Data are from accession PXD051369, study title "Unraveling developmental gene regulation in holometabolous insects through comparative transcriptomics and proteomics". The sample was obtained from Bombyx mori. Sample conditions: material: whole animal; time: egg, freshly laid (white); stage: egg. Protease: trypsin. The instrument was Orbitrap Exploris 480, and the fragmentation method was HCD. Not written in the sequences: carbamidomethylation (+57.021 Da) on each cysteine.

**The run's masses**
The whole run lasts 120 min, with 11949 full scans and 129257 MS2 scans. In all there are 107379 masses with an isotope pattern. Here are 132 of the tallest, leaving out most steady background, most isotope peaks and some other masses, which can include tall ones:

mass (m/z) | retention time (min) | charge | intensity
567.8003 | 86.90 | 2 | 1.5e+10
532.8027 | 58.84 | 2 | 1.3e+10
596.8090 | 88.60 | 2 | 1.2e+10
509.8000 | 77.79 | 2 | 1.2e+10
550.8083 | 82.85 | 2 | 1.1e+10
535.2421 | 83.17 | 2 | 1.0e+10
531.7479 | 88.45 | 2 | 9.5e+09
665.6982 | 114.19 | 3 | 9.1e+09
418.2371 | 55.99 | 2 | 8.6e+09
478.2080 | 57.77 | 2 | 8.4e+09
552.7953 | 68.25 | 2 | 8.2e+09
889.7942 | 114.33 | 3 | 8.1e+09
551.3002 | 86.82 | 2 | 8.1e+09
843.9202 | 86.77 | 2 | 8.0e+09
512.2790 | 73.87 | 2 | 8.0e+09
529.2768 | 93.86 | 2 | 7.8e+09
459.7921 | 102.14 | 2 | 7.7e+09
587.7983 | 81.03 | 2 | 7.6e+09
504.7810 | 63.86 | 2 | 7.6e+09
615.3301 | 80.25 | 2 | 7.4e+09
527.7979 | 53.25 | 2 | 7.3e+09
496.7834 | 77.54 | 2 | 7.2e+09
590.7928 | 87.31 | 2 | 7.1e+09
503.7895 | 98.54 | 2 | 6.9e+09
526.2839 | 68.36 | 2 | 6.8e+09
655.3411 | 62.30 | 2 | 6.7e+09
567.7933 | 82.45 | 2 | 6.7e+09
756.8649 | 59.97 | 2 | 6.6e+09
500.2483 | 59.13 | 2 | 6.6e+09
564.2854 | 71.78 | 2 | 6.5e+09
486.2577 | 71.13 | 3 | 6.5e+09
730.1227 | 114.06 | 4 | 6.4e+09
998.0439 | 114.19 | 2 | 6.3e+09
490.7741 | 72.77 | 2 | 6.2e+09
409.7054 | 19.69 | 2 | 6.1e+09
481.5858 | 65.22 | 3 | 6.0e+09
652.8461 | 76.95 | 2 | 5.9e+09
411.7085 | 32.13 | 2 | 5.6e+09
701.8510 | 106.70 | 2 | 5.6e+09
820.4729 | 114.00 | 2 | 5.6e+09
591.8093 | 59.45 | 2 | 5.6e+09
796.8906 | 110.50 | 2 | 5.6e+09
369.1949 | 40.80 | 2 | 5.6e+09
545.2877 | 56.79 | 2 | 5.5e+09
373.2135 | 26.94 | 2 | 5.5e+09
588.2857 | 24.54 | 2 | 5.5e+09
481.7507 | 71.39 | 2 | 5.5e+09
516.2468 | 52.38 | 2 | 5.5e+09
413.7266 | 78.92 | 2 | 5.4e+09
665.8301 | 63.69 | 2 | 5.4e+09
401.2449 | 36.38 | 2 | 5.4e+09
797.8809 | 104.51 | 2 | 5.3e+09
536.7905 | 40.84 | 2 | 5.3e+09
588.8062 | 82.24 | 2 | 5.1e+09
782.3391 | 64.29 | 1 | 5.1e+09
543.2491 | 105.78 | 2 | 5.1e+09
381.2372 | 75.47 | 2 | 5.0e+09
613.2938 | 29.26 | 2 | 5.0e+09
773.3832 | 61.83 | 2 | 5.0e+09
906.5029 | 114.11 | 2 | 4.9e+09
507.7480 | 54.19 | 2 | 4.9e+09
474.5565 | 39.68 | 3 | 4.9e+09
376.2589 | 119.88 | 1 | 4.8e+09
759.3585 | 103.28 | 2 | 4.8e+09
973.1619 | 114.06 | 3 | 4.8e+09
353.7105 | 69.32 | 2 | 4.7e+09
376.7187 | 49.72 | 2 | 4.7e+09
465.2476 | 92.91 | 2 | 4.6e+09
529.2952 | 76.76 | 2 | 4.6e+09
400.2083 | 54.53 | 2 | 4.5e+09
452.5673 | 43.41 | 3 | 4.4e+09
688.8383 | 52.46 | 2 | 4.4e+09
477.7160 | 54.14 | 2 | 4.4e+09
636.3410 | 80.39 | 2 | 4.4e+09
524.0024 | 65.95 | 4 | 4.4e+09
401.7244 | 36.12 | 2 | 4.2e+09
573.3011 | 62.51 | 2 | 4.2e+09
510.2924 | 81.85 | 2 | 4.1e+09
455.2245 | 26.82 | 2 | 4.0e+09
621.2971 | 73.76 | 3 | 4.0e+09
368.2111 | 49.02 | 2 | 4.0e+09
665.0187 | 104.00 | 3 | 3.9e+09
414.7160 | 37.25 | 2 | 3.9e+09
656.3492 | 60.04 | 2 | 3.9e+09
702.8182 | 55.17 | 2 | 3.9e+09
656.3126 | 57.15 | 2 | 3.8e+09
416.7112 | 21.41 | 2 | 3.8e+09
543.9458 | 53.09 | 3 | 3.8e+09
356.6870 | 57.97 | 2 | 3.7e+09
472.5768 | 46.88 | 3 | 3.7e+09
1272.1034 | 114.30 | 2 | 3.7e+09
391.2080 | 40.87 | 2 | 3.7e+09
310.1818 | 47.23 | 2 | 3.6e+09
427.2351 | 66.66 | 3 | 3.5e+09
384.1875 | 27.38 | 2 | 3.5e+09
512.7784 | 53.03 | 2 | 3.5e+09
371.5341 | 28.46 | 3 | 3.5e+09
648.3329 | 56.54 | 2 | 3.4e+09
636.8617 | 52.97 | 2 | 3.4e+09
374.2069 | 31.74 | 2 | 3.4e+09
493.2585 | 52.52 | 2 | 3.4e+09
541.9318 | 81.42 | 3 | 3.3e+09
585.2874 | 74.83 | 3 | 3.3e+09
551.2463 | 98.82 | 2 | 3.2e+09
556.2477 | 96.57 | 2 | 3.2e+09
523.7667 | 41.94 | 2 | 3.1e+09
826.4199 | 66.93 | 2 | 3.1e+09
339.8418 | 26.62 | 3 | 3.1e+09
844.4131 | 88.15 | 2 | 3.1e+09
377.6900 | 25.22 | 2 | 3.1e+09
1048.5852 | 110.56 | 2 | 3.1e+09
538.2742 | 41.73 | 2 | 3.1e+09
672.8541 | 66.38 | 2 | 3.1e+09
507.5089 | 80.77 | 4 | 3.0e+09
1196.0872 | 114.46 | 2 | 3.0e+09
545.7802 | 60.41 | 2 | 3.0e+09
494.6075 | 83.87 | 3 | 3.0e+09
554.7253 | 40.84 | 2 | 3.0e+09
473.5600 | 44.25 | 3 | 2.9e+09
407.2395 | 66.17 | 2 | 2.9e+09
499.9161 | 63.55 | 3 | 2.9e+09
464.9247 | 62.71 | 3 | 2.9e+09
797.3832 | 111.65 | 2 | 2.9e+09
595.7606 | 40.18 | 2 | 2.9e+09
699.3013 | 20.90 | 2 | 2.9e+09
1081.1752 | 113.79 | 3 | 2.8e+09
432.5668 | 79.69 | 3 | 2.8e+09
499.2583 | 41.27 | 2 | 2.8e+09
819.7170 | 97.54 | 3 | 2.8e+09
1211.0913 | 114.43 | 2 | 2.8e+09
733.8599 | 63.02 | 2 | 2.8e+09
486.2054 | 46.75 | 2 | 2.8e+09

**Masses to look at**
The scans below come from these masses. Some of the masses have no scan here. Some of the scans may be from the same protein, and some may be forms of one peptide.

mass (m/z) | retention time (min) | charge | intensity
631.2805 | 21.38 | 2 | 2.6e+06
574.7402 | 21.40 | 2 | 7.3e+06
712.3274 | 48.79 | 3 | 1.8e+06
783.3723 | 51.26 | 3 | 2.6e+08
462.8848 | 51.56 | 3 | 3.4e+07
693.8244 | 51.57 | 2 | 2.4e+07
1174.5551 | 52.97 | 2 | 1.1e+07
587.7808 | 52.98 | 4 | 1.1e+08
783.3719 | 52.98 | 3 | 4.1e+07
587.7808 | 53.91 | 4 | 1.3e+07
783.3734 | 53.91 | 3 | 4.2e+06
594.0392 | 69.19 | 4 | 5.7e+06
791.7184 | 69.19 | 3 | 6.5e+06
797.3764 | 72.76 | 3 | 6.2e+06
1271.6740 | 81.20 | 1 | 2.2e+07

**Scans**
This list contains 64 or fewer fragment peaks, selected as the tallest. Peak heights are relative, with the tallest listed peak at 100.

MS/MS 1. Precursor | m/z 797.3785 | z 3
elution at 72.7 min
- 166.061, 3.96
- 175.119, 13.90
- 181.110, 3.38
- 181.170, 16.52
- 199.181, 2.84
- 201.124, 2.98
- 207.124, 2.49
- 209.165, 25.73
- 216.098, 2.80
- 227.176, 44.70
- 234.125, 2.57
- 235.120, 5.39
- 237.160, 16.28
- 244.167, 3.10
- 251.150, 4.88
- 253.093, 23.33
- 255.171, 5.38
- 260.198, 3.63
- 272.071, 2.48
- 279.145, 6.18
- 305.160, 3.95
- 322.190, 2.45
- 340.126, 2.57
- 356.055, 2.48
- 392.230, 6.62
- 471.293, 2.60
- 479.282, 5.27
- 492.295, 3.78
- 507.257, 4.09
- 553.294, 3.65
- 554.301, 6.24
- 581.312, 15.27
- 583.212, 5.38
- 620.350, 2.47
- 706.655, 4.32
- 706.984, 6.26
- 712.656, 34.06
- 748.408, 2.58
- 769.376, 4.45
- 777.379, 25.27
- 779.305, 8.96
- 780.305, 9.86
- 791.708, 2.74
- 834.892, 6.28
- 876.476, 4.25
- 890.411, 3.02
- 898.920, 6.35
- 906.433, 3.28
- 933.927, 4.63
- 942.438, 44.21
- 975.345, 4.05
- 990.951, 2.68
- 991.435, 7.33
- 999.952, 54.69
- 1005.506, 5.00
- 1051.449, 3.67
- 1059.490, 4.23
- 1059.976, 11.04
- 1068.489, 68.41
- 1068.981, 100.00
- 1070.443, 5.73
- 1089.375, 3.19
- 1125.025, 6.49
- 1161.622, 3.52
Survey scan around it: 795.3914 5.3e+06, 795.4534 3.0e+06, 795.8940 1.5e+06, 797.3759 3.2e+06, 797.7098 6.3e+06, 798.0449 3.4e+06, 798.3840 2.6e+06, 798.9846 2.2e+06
Assignments: 175.119 = y1 +R; 322.190 = y2 +F; 492.295 = y4 +GL; 620.350 = y5 +Q; 748.408 = y6 +Q; 876.476 = y7 +Q; 1005.506 = y8 +E; 1161.622 = y9 +R; 581.312 = y9^2; 777.379 = y12^2 +NYD; 305.160 = y2-NH3; 990.951 = y16-NH3^2; 1059.490 = y17-NH3^2; 791.708 = precursor-NH3^3
Peptide matches: {"[Carbamyl]-VIHDSQNNYDREQQQGLFR": 0.30, "none of these": 0.70}

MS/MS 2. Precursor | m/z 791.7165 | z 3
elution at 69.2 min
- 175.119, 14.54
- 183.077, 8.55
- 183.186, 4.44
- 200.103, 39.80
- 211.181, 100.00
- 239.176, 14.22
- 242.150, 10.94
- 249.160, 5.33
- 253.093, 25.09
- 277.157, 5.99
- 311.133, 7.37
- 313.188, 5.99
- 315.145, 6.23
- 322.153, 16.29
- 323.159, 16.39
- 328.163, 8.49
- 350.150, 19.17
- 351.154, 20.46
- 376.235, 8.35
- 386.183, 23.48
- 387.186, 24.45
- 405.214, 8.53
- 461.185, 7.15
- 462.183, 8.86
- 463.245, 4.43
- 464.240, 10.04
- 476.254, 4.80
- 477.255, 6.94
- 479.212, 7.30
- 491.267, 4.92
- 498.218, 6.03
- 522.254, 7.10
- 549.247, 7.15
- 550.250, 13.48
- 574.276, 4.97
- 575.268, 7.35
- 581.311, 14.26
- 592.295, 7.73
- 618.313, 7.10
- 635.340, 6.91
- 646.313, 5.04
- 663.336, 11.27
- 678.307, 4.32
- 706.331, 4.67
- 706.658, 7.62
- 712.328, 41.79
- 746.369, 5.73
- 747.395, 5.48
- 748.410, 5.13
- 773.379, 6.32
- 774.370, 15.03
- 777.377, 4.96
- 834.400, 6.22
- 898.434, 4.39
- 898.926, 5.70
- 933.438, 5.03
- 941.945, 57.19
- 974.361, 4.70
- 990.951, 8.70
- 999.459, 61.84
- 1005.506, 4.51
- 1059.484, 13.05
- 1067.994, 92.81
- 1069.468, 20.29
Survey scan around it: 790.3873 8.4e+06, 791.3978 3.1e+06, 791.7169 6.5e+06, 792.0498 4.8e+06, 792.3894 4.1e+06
Assignments: 175.119 = y1 +R; 748.410 = y6; 1005.506 = y8 +EQ; 581.311 = y9^2 +R; 777.377 = y12^2 +NYD; 834.400 = y13^2 +N; 898.434 = y14^2 +Q; 941.945 = y15^2 +S; 999.459 = y16^2 +D; 1067.994 = y17^2 +H; 712.328 = y17^3; 239.176 = b2 +[Delta:H(2)C(2)]-VI; 376.235 = b3 +H; 491.267 = b4 +D; 933.438 = y15-NH3^2; 990.951 = y16-NH3^2; 1059.484 = y17-NH3^2; 211.181 = a2; 253.093 = int(HD); 549.247 = int(NYDR)
Peptide matches: {"[Delta:H(2)C(2)]-VIHDSQNNYDREQQQGLFR": 0.75, "none of these": 0.25}

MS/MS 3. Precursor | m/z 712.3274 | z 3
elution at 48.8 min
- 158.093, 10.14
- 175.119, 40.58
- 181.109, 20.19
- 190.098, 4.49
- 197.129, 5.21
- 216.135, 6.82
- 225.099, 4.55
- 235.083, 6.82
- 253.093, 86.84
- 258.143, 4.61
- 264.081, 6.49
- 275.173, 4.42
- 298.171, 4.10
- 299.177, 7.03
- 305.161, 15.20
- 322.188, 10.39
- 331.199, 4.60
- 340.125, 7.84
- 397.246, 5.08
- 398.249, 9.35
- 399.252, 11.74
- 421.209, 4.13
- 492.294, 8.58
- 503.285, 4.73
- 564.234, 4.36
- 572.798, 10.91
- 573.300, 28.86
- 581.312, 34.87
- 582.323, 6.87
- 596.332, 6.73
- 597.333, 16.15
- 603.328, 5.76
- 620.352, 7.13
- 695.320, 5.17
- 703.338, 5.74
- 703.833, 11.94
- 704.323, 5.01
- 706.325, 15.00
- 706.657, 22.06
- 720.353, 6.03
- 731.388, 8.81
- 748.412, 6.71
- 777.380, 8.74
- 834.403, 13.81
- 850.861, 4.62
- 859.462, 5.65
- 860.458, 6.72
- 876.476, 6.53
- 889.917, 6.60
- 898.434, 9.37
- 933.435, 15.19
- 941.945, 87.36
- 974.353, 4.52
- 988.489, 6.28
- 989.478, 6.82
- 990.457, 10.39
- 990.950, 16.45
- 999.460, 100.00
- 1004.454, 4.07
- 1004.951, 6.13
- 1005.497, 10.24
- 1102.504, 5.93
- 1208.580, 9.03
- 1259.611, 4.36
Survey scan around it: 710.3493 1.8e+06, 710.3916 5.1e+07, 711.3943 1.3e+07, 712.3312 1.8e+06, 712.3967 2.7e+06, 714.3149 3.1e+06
Assignments: 175.119 = y1 +R; 322.188 = y2 +F; 492.294 = y4 +GL; 620.352 = y5 +Q; 748.412 = y6 +Q; 876.476 = y7 +Q; 581.312 = y9^2 +RE; 720.353 = y11^2 +YD; 777.380 = y12^2 +N; 834.403 = y13^2 +N; 898.434 = y14^2 +Q; 941.945 = y15^2 +S; 999.460 = y16^2 +D; 253.093 = b2 +HD; 340.125 = b3 +S; 974.353 = b8; 850.861 = b14^2; 158.093 = y1-NH3; 305.161 = y2-NH3; 603.328 = y5-NH3; 731.388 = y6-NH3; 988.489 = y8-NH3; 572.798 = y9-NH3^2; 1259.611 = y10-NH3; 889.917 = y14-NH3^2; 933.435 = y15-NH3^2; 990.457 = y16-H2O^2; 990.950 = y16-NH3^2; 235.083 = b2-H2O; 225.099 = a2; 706.325 = precursor-H2O^3; 706.657 = precursor-NH3^3
Peptide matches: {"HDSQNNYDREQQQGLFR": 0.99}

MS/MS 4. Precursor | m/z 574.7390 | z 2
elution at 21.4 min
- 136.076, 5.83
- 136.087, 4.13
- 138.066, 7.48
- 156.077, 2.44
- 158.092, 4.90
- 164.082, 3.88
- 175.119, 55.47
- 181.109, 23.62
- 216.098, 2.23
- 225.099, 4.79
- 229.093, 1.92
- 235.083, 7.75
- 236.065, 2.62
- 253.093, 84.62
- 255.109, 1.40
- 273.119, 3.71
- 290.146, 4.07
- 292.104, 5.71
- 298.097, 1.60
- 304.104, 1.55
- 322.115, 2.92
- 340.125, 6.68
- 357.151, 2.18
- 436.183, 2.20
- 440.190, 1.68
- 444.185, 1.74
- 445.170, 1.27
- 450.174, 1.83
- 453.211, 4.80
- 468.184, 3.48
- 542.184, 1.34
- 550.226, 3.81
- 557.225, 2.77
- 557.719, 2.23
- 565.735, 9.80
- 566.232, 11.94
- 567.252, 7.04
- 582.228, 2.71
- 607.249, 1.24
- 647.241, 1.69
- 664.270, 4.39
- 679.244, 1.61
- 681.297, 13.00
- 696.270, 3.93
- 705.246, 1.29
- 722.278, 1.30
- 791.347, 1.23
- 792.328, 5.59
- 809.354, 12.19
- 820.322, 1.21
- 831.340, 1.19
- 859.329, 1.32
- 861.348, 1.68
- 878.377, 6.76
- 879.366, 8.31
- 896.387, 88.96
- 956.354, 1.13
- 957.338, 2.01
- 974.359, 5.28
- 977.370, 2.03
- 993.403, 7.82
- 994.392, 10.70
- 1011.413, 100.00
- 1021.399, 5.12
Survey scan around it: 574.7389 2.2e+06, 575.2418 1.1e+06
Compared with scan 3, this peptide measures about 986.50 Da lighter. Shared peaks include scan 3's b2, b3, b8 and y1.
Assignments: 175.119 = y1 +R; 290.146 = y2 +D; 453.211 = y3 +Y; 567.252 = y4 +N; 681.297 = y5 +N; 809.354 = y6 +Q; 896.387 = y7 +S; 1011.413 = y8 +D; 253.093 = b2 +HD; 340.125 = b3 +S; 468.184 = b4 +Q; 582.228 = b5 +N; 696.270 = b6 +N; 859.329 = b7 +Y; 974.359 = b8 +D; 158.092 = y1-NH3; 273.119 = y2-NH3; 436.183 = y3-NH3; 550.226 = y4-NH3; 664.270 = y5-NH3; 791.347 = y6-H2O; 792.328 = y6-NH3; 878.377 = y7-H2O; 879.366 = y7-NH3; 993.403 = y8-H2O; 994.392 = y8-NH3; 235.083 = b2-H2O; 322.115 = b3-H2O; 450.174 = b4-H2O; 679.244 = b6-NH3; 956.354 = b8-H2O; 957.338 = b8-NH3; 225.099 = a2; 440.190 = a4; 831.340 = a7; 565.735 = precursor-H2O^2; 566.232 = precursor-NH3^2; 216.098 = int(SQ); 229.093 = int(NN); 357.151 = int(QNN); 444.185 = int(SQNN); 445.170 = int(DSQN); 136.076 = imm Y
Peptide matches: {"HDSQNNYDR": 0.99}

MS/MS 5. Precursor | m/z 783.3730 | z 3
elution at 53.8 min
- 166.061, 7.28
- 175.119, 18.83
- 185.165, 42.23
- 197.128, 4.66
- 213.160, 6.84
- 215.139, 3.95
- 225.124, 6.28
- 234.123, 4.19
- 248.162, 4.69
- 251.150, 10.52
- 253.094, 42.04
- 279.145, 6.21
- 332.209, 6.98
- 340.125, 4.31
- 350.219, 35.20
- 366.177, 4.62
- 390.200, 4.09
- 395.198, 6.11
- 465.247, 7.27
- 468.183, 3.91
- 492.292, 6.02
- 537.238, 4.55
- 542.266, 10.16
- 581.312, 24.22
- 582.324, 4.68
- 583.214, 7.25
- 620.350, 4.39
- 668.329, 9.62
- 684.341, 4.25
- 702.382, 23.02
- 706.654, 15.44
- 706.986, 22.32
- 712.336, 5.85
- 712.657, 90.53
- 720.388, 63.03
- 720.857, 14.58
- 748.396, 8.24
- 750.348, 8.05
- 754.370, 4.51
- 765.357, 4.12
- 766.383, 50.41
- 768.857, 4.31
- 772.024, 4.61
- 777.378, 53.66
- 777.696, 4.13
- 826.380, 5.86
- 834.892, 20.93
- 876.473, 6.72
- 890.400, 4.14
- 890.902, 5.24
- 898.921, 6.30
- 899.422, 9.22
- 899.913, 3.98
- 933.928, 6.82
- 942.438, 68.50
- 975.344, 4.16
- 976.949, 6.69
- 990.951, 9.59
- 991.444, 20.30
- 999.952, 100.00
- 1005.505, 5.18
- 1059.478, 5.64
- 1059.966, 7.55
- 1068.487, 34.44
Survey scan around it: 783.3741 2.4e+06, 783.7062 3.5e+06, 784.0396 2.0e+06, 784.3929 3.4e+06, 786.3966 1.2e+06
Relative to scan 3, the neutral mass is about 213.14 Da heavier. Recurring here: scan 3's y1, y4, y5, y7, y9^2 and y12^2.
Assignments: 175.119 = y1 +R; 492.292 = y4 +GLF; 620.350 = y5 +Q; 876.473 = y7 +QQ; 1005.505 = y8 +E; 581.312 = y9^2 +R; 777.378 = y12^2 +NYD; 834.892 = y13^2 +N[Deamidated]; 898.921 = y14^2 +Q; 942.438 = y15^2 +S; 999.952 = y16^2 +D; 1068.487 = y17^2 +H; 712.657 = y17^3; 750.348 = y18^3 +I; 213.160 = b2 +VI; 350.219 = b3 +H; 465.247 = b4 +D; 768.857 = y12-NH3^2; 826.380 = y13-NH3^2; 890.400 = y14-NH3^2; 933.928 = y15-NH3^2; 990.951 = y16-H2O^2; 991.444 = y16-NH3^2; 1059.478 = y17-H2O^2; 1059.966 = y17-NH3^2; 332.209 = b3-H2O; 185.165 = a2; 777.696 = precursor-NH3^3; 251.150 = int(IH); 253.094 = int(HD); 340.125 = int(HDS); 366.177 = int(IHD); 468.183 = int(HDSQ); 542.266 = int(REQQ); 890.902 = y14-NH3^2 isotope; 899.422 = y14^2 isotope
Peptide matches: {"VIHDSQN[Deamidated]NYDREQQQGLFR": 0.95}

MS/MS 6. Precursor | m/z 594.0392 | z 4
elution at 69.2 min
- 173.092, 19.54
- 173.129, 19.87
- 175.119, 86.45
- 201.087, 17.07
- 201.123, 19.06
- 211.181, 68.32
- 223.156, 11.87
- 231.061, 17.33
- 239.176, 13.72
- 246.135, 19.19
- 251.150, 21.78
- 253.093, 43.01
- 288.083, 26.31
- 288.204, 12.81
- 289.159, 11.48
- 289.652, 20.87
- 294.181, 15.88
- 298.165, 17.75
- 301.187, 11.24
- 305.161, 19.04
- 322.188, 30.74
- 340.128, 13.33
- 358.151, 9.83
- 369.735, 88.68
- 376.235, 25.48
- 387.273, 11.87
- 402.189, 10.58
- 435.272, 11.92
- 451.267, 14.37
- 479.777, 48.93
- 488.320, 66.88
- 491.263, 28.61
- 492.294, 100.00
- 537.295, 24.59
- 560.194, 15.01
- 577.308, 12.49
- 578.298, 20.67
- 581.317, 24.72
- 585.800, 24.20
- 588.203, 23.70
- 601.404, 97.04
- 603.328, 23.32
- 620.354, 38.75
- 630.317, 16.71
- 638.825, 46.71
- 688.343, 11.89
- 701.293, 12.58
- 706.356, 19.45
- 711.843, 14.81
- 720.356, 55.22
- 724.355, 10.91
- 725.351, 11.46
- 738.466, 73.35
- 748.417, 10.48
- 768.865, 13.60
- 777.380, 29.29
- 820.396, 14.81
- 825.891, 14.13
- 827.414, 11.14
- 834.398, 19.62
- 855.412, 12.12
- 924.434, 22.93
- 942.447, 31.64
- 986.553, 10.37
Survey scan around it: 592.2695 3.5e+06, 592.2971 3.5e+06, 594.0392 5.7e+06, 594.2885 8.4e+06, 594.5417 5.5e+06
Compared with scan 5, the neutral mass is about 25.03 Da heavier. The peaks in common include that scan's y1, y4, y5, y9^2 and y12^2.
Assignments: 175.119 = y1 +R; 322.188 = y2 +F; 435.272 = y3 +L; 492.294 = y4 +G; 620.354 = y5 +Q; 748.417 = y6 +Q; 581.317 = y9^2 +REQ; 638.825 = y10^2 +D; 720.356 = y11^2 +Y; 777.380 = y12^2 +N; 834.398 = y13^2 +N; 239.176 = b2 +[Delta:H(2)C(2)]-VI; 376.235 = b3 +H; 491.263 = b4 +D; 246.135 = b4^2; 578.298 = b5 +S; 289.652 = b5^2; 706.356 = b6 +Q; 820.396 = b7 +N; 305.161 = y2-NH3; 603.328 = y5-NH3; 630.317 = y10-NH3^2; 711.843 = y11-NH3^2; 768.865 = y12-NH3^2; 825.891 = y13-NH3^2; 688.343 = b6-H2O; 402.189 = b7-NH3^2; 211.181 = a2; 223.156 = int(IH-CO); 251.150 = int(IH); 253.093 = int(HD); 340.128 = int(HDS)
Peptide matches: {"[Delta:H(2)C(2)]-VIHDSQNNYDREQQQGLFR": 0.90}

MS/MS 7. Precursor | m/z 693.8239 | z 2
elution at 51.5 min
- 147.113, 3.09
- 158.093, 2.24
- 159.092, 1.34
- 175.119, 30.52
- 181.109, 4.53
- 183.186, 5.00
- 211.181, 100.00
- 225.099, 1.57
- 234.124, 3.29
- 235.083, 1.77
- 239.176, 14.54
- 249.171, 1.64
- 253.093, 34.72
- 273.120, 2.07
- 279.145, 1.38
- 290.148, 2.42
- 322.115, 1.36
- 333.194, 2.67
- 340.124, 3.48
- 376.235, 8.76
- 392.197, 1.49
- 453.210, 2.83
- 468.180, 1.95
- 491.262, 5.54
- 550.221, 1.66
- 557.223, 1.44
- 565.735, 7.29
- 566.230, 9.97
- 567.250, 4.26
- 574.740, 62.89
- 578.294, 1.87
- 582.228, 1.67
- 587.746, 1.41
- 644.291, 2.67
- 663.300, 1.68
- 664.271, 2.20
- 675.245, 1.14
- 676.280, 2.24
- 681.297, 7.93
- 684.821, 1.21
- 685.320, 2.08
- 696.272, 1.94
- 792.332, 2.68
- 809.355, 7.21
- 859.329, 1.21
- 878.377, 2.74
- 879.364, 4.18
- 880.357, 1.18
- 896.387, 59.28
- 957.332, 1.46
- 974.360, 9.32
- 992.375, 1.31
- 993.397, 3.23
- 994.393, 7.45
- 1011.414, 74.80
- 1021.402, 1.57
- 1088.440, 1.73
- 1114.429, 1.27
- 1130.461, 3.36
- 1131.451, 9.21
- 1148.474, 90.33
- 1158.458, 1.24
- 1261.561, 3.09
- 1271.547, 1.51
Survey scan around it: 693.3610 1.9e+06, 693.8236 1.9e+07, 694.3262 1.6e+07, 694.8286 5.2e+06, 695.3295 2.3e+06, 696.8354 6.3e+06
Against scan 6, this peptide measures about 986.49 Da lighter. Shared peaks include that scan's b2, b3, b4, b5 and y1.
Assignments: 175.119 = y1 +R; 290.148 = y2 +D; 453.210 = y3 +Y; 567.250 = y4 +N; 681.297 = y5 +N; 809.355 = y6 +Q; 896.387 = y7 +S; 1011.414 = y8 +D; 1148.474 = y9 +H; 574.740 = y9^2; 1261.561 = y10 +I; 239.176 = b2 +[Delta:H(2)C(2)]-VI; 376.235 = b3 +H; 491.262 = b4 +D; 578.294 = b5 +S; 158.093 = y1-NH3; 273.120 = y2-NH3; 550.221 = y4-NH3; 664.271 = y5-NH3; 792.332 = y6-NH3; 878.377 = y7-H2O; 879.364 = y7-NH3; 993.397 = y8-H2O; 994.393 = y8-NH3; 1130.461 = y9-H2O; 1131.451 = y9-NH3; 565.735 = y9-H2O^2; 566.230 = y9-NH3^2; 211.181 = a2; 684.821 = precursor-H2O^2; 225.099 = int(HD-CO); 253.093 = int(HD); 322.115 = int(HDS-H2O); 340.124 = int(HDS)
Peptide matches: {"[Delta:H(2)C(2)]-VIHDSQNNYDR": 0.85, "none of these": 0.15}

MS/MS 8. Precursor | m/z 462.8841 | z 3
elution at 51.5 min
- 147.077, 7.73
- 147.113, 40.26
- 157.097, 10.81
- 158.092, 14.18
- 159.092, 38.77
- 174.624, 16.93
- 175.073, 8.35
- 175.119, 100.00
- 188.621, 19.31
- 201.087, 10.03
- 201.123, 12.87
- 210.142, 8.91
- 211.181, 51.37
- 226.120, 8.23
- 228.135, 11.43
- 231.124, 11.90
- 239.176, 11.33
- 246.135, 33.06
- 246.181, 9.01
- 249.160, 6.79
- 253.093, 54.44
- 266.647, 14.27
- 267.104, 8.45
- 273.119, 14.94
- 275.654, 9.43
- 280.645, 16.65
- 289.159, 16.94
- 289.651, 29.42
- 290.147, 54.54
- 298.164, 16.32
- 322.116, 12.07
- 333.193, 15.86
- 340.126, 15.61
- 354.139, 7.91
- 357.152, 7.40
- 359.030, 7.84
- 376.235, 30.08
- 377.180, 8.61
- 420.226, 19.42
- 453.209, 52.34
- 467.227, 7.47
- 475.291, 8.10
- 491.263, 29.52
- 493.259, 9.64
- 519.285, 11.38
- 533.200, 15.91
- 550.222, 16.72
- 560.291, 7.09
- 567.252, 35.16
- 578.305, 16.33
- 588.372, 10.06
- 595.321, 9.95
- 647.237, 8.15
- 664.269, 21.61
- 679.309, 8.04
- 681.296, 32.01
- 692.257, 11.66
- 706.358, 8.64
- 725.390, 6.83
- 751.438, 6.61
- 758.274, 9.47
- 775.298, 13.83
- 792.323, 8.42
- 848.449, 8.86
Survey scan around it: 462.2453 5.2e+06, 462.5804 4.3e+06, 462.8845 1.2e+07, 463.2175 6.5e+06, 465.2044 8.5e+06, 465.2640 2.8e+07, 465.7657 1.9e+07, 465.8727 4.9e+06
Same neutral mass as scan 7, at another charge and at about the same time. Recurring here: that scan's b2, b3, b4, y1, y2, y3, y4 and y5.
Assignments: 175.119 = y1 +R; 290.147 = y2 +D; 453.209 = y3 +Y; 567.252 = y4 +N; 681.296 = y5 +N; 239.176 = b2 +[Delta:H(2)C(2)]-VI; 376.235 = b3 +H; 188.621 = b3^2; 491.263 = b4 +D; 246.135 = b4^2; 289.651 = b5^2 +S; 706.358 = b6 +Q; 158.092 = y1-NH3; 273.119 = y2-NH3; 550.222 = y4-NH3; 664.269 = y5-NH3; 792.323 = y6-NH3; 280.645 = b5-H2O^2; 211.181 = a2; 253.093 = int(HD); 322.116 = int(HDS-H2O); 340.126 = int(HDS); 357.152 = int(QNN)
Peptide matches: {"[Delta:H(2)C(2)]-VIHDSQNNYDR": 0.90}

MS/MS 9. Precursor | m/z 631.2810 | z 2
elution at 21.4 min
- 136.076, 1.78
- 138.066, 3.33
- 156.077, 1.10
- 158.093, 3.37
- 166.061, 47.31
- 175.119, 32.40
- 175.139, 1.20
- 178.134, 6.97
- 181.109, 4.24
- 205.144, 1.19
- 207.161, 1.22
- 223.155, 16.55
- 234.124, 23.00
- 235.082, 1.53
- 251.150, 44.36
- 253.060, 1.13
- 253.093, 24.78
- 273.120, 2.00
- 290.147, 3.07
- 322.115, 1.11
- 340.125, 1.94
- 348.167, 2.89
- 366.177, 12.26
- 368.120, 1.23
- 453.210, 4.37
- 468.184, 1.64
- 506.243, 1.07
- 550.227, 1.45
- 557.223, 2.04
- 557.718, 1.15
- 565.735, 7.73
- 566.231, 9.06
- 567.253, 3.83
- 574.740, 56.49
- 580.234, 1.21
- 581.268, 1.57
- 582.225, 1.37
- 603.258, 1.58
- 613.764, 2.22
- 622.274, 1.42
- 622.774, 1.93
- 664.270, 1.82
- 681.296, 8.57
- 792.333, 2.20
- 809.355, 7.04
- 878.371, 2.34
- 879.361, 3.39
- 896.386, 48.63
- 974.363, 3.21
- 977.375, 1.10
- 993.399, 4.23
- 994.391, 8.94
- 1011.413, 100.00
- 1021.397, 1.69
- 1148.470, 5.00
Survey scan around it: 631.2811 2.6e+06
Against scan 4, the neutral mass is about 113.08 Da heavier. The two peak together, so the shorter may have broken off the longer in the ion source. Shared peaks include scan 4's y1, y2, y4, y5, y7 and y8. Moved by the same mass: that scan's b2 to 366.177 (b3 here), b3 to 453.210 (b4 here), b4 to 581.268 (b5 here), b6 to 809.355 (b7 here).
Assignments: 175.119 = y1 +R; 290.147 = y2 +D; 567.253 = y4 +NY; 681.296 = y5 +N; 896.386 = y7 +SQ; 1011.413 = y8 +D; 1148.470 = y9 +H; 574.740 = y9^2; 251.150 = b2 +IH; 366.177 = b3 +D; 453.210 = b4 +S; 581.268 = b5 +Q; 809.355 = b7 +NN; 158.093 = y1-NH3; 273.120 = y2-NH3; 550.227 = y4-NH3; 664.270 = y5-NH3; 878.371 = y7-H2O; 879.361 = y7-NH3; 993.399 = y8-H2O; 994.391 = y8-NH3; 565.735 = y9-H2O^2; 566.231 = y9-NH3^2; 348.167 = b3-H2O; 792.333 = b7-NH3; 223.155 = a2; 622.274 = precursor-H2O^2; 622.774 = precursor-NH3^2; 253.093 = int(HD); 322.115 = int(HDS-H2O); 340.125 = int(HDS); 468.184 = int(HDSQ); 136.076 = imm Y
Peptide matches: {"IHDSQNNYDR": 0.99}

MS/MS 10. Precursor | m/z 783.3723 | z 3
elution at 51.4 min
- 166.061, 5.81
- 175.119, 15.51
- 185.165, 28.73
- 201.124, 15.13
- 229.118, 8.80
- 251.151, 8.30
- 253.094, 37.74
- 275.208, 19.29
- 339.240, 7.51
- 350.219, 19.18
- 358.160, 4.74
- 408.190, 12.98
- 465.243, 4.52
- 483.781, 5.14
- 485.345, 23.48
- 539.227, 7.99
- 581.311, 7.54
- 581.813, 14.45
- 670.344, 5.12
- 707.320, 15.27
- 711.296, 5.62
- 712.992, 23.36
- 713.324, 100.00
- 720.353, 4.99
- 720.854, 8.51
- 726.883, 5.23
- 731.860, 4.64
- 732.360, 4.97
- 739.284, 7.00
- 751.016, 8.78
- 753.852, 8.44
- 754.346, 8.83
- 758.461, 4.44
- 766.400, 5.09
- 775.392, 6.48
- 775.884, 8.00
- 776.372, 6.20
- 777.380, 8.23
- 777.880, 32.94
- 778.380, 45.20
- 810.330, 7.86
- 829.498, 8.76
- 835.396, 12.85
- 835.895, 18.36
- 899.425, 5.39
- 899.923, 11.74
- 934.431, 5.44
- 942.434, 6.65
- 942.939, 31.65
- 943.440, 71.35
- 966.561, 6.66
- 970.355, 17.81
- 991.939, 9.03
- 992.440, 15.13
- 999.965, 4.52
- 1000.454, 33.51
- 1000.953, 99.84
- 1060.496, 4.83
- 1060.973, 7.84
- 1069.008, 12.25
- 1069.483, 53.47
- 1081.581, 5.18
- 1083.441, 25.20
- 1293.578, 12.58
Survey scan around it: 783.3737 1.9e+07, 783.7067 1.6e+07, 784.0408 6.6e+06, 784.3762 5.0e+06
Assignments: 175.119 = y1 +R; 581.311 = y9^2; 720.353 = y11^2 +YD; 777.380 = y12^2 +N; 942.434 = y15^2 +SQN[Deamidated]; 999.965 = y16^2 +D; 350.219 = b3 +VIH; 465.243 = b4 +D; 185.165 = a2; 720.854 = y11^2 isotope
Peptide matches: {"VIHDSQN[Deamidated]NYDREQQQGLFR": 0.30, "VIHDSQNN[Deamidated]YDREQQQGLFR": 0.15, "VIHDSQNNYDREQQQ[Deamidated]GLFR": 0.10, "VIHDSQNNYDREQQ[Deamidated]QGLFR": 0.05, "none of these": 0.40}
Same sequence; the site is what is uncertain.

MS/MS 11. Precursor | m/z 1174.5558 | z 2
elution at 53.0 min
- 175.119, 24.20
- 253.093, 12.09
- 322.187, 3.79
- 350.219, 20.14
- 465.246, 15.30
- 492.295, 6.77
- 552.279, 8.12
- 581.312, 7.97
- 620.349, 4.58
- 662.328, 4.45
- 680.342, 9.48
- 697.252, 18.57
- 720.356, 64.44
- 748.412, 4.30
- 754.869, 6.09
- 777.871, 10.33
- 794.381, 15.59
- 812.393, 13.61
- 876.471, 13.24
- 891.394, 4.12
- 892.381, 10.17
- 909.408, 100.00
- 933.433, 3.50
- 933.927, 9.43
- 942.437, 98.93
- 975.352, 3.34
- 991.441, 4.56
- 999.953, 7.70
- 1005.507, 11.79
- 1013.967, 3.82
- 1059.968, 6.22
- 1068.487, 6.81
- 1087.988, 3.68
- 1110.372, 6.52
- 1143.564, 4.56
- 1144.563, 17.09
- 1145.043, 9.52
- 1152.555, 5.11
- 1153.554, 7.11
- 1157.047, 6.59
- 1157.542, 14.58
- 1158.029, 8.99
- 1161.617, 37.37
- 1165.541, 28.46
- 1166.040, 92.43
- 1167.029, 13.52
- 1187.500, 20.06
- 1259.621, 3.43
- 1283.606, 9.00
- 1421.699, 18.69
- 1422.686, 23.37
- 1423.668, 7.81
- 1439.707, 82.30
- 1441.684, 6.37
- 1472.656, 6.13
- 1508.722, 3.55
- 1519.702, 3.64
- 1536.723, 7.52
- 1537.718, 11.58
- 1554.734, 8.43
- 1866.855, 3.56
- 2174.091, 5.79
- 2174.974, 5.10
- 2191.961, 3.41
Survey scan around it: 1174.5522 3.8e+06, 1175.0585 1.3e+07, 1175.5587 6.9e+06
The same neutral mass as scan 5, in a different charge state. A modification may sit on another residue here, which would move the fragments between the two sites. Shared peaks include scan 5's y4, y5, y7, y8, y9^2, y15^2, y16^2 and y17^2.
Assignments: 175.119 = y1 +R; 322.187 = y2 +F; 492.295 = y4 +GL; 620.349 = y5 +Q; 748.412 = y6 +Q; 876.471 = y7 +Q; 1005.507 = y8 +E; 1161.617 = y9 +R; 581.312 = y9^2; 1439.707 = y11 +YD; 720.356 = y11^2; 1554.734 = y12 +N[Deamidated]; 777.871 = y12^2; 942.437 = y15^2 +SQN; 999.953 = y16^2 +D; 1068.487 = y17^2 +H; 350.219 = b3 +VIH; 465.246 = b4 +D; 552.279 = b5 +S; 680.342 = b6 +Q; 794.381 = b7 +N; 909.408 = b8 +N[Deamidated]; 1187.500 = b10 +YD; 1472.656 = b12 +RE; 1013.967 = b17^2; 1259.621 = y10-NH3; 1421.699 = y11-H2O; 1422.686 = y11-NH3; 1536.723 = y12-H2O; 1537.718 = y12-NH3; 1866.855 = y15-NH3; 933.433 = y15-H2O^2; 933.927 = y15-NH3^2; 991.441 = y16-NH3^2; 1059.968 = y17-NH3^2; 662.328 = b6-H2O; 891.394 = b8-H2O; 892.381 = b8-NH3; 1165.541 = precursor-H2O^2; 1166.040 = precursor-NH3^2; 253.093 = int(HD)
Peptide matches: {"VIHDSQNN[Deamidated]YDREQQQGLFR": 0.99}

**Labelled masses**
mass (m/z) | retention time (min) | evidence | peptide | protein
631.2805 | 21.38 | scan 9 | IHDSQNNYDR | VG
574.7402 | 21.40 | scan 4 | HDSQNNYDR | VG
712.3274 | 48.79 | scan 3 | HDSQNNYDREQQQGLFR | VG
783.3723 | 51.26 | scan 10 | VIHDSQN[Deamidated]NYDREQQQGLFR (only a guess) | VG, if the peptide is right
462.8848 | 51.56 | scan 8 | [Delta:H(2)C(2)]-VIHDSQNNYDR | VG
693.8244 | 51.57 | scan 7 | [Delta:H(2)C(2)]-VIHDSQNNYDR | VG
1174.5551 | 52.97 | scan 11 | VIHDSQNN[Deamidated]YDREQQQGLFR | VG
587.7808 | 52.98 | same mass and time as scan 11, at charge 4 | VIHDSQNN[Deamidated]YDREQQQGLFR | VG
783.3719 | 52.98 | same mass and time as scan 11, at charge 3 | VIHDSQNN[Deamidated]YDREQQQGLFR | VG
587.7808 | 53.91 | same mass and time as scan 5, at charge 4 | VIHDSQN[Deamidated]NYDREQQQGLFR | VG
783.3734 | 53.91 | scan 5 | VIHDSQN[Deamidated]NYDREQQQGLFR | VG
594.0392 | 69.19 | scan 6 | [Delta:H(2)C(2)]-VIHDSQNNYDREQQQGLFR | VG
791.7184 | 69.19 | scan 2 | [Delta:H(2)C(2)]-VIHDSQNNYDREQQQGLFR (uncertain) | VG, if the peptide is right
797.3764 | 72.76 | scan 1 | [Carbamyl]-VIHDSQNNYDREQQQGLFR (only a guess) | VG, if the peptide is right
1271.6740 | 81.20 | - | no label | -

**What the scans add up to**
- Scans 3, 4, 5, 6, 7, 8, 9 and 11: 5 peptides of Vitellogenin (VG, Q27309). These scans cover residues 156-174 of its 1782 residues. Scans 1, 2 and 10 may belong here too.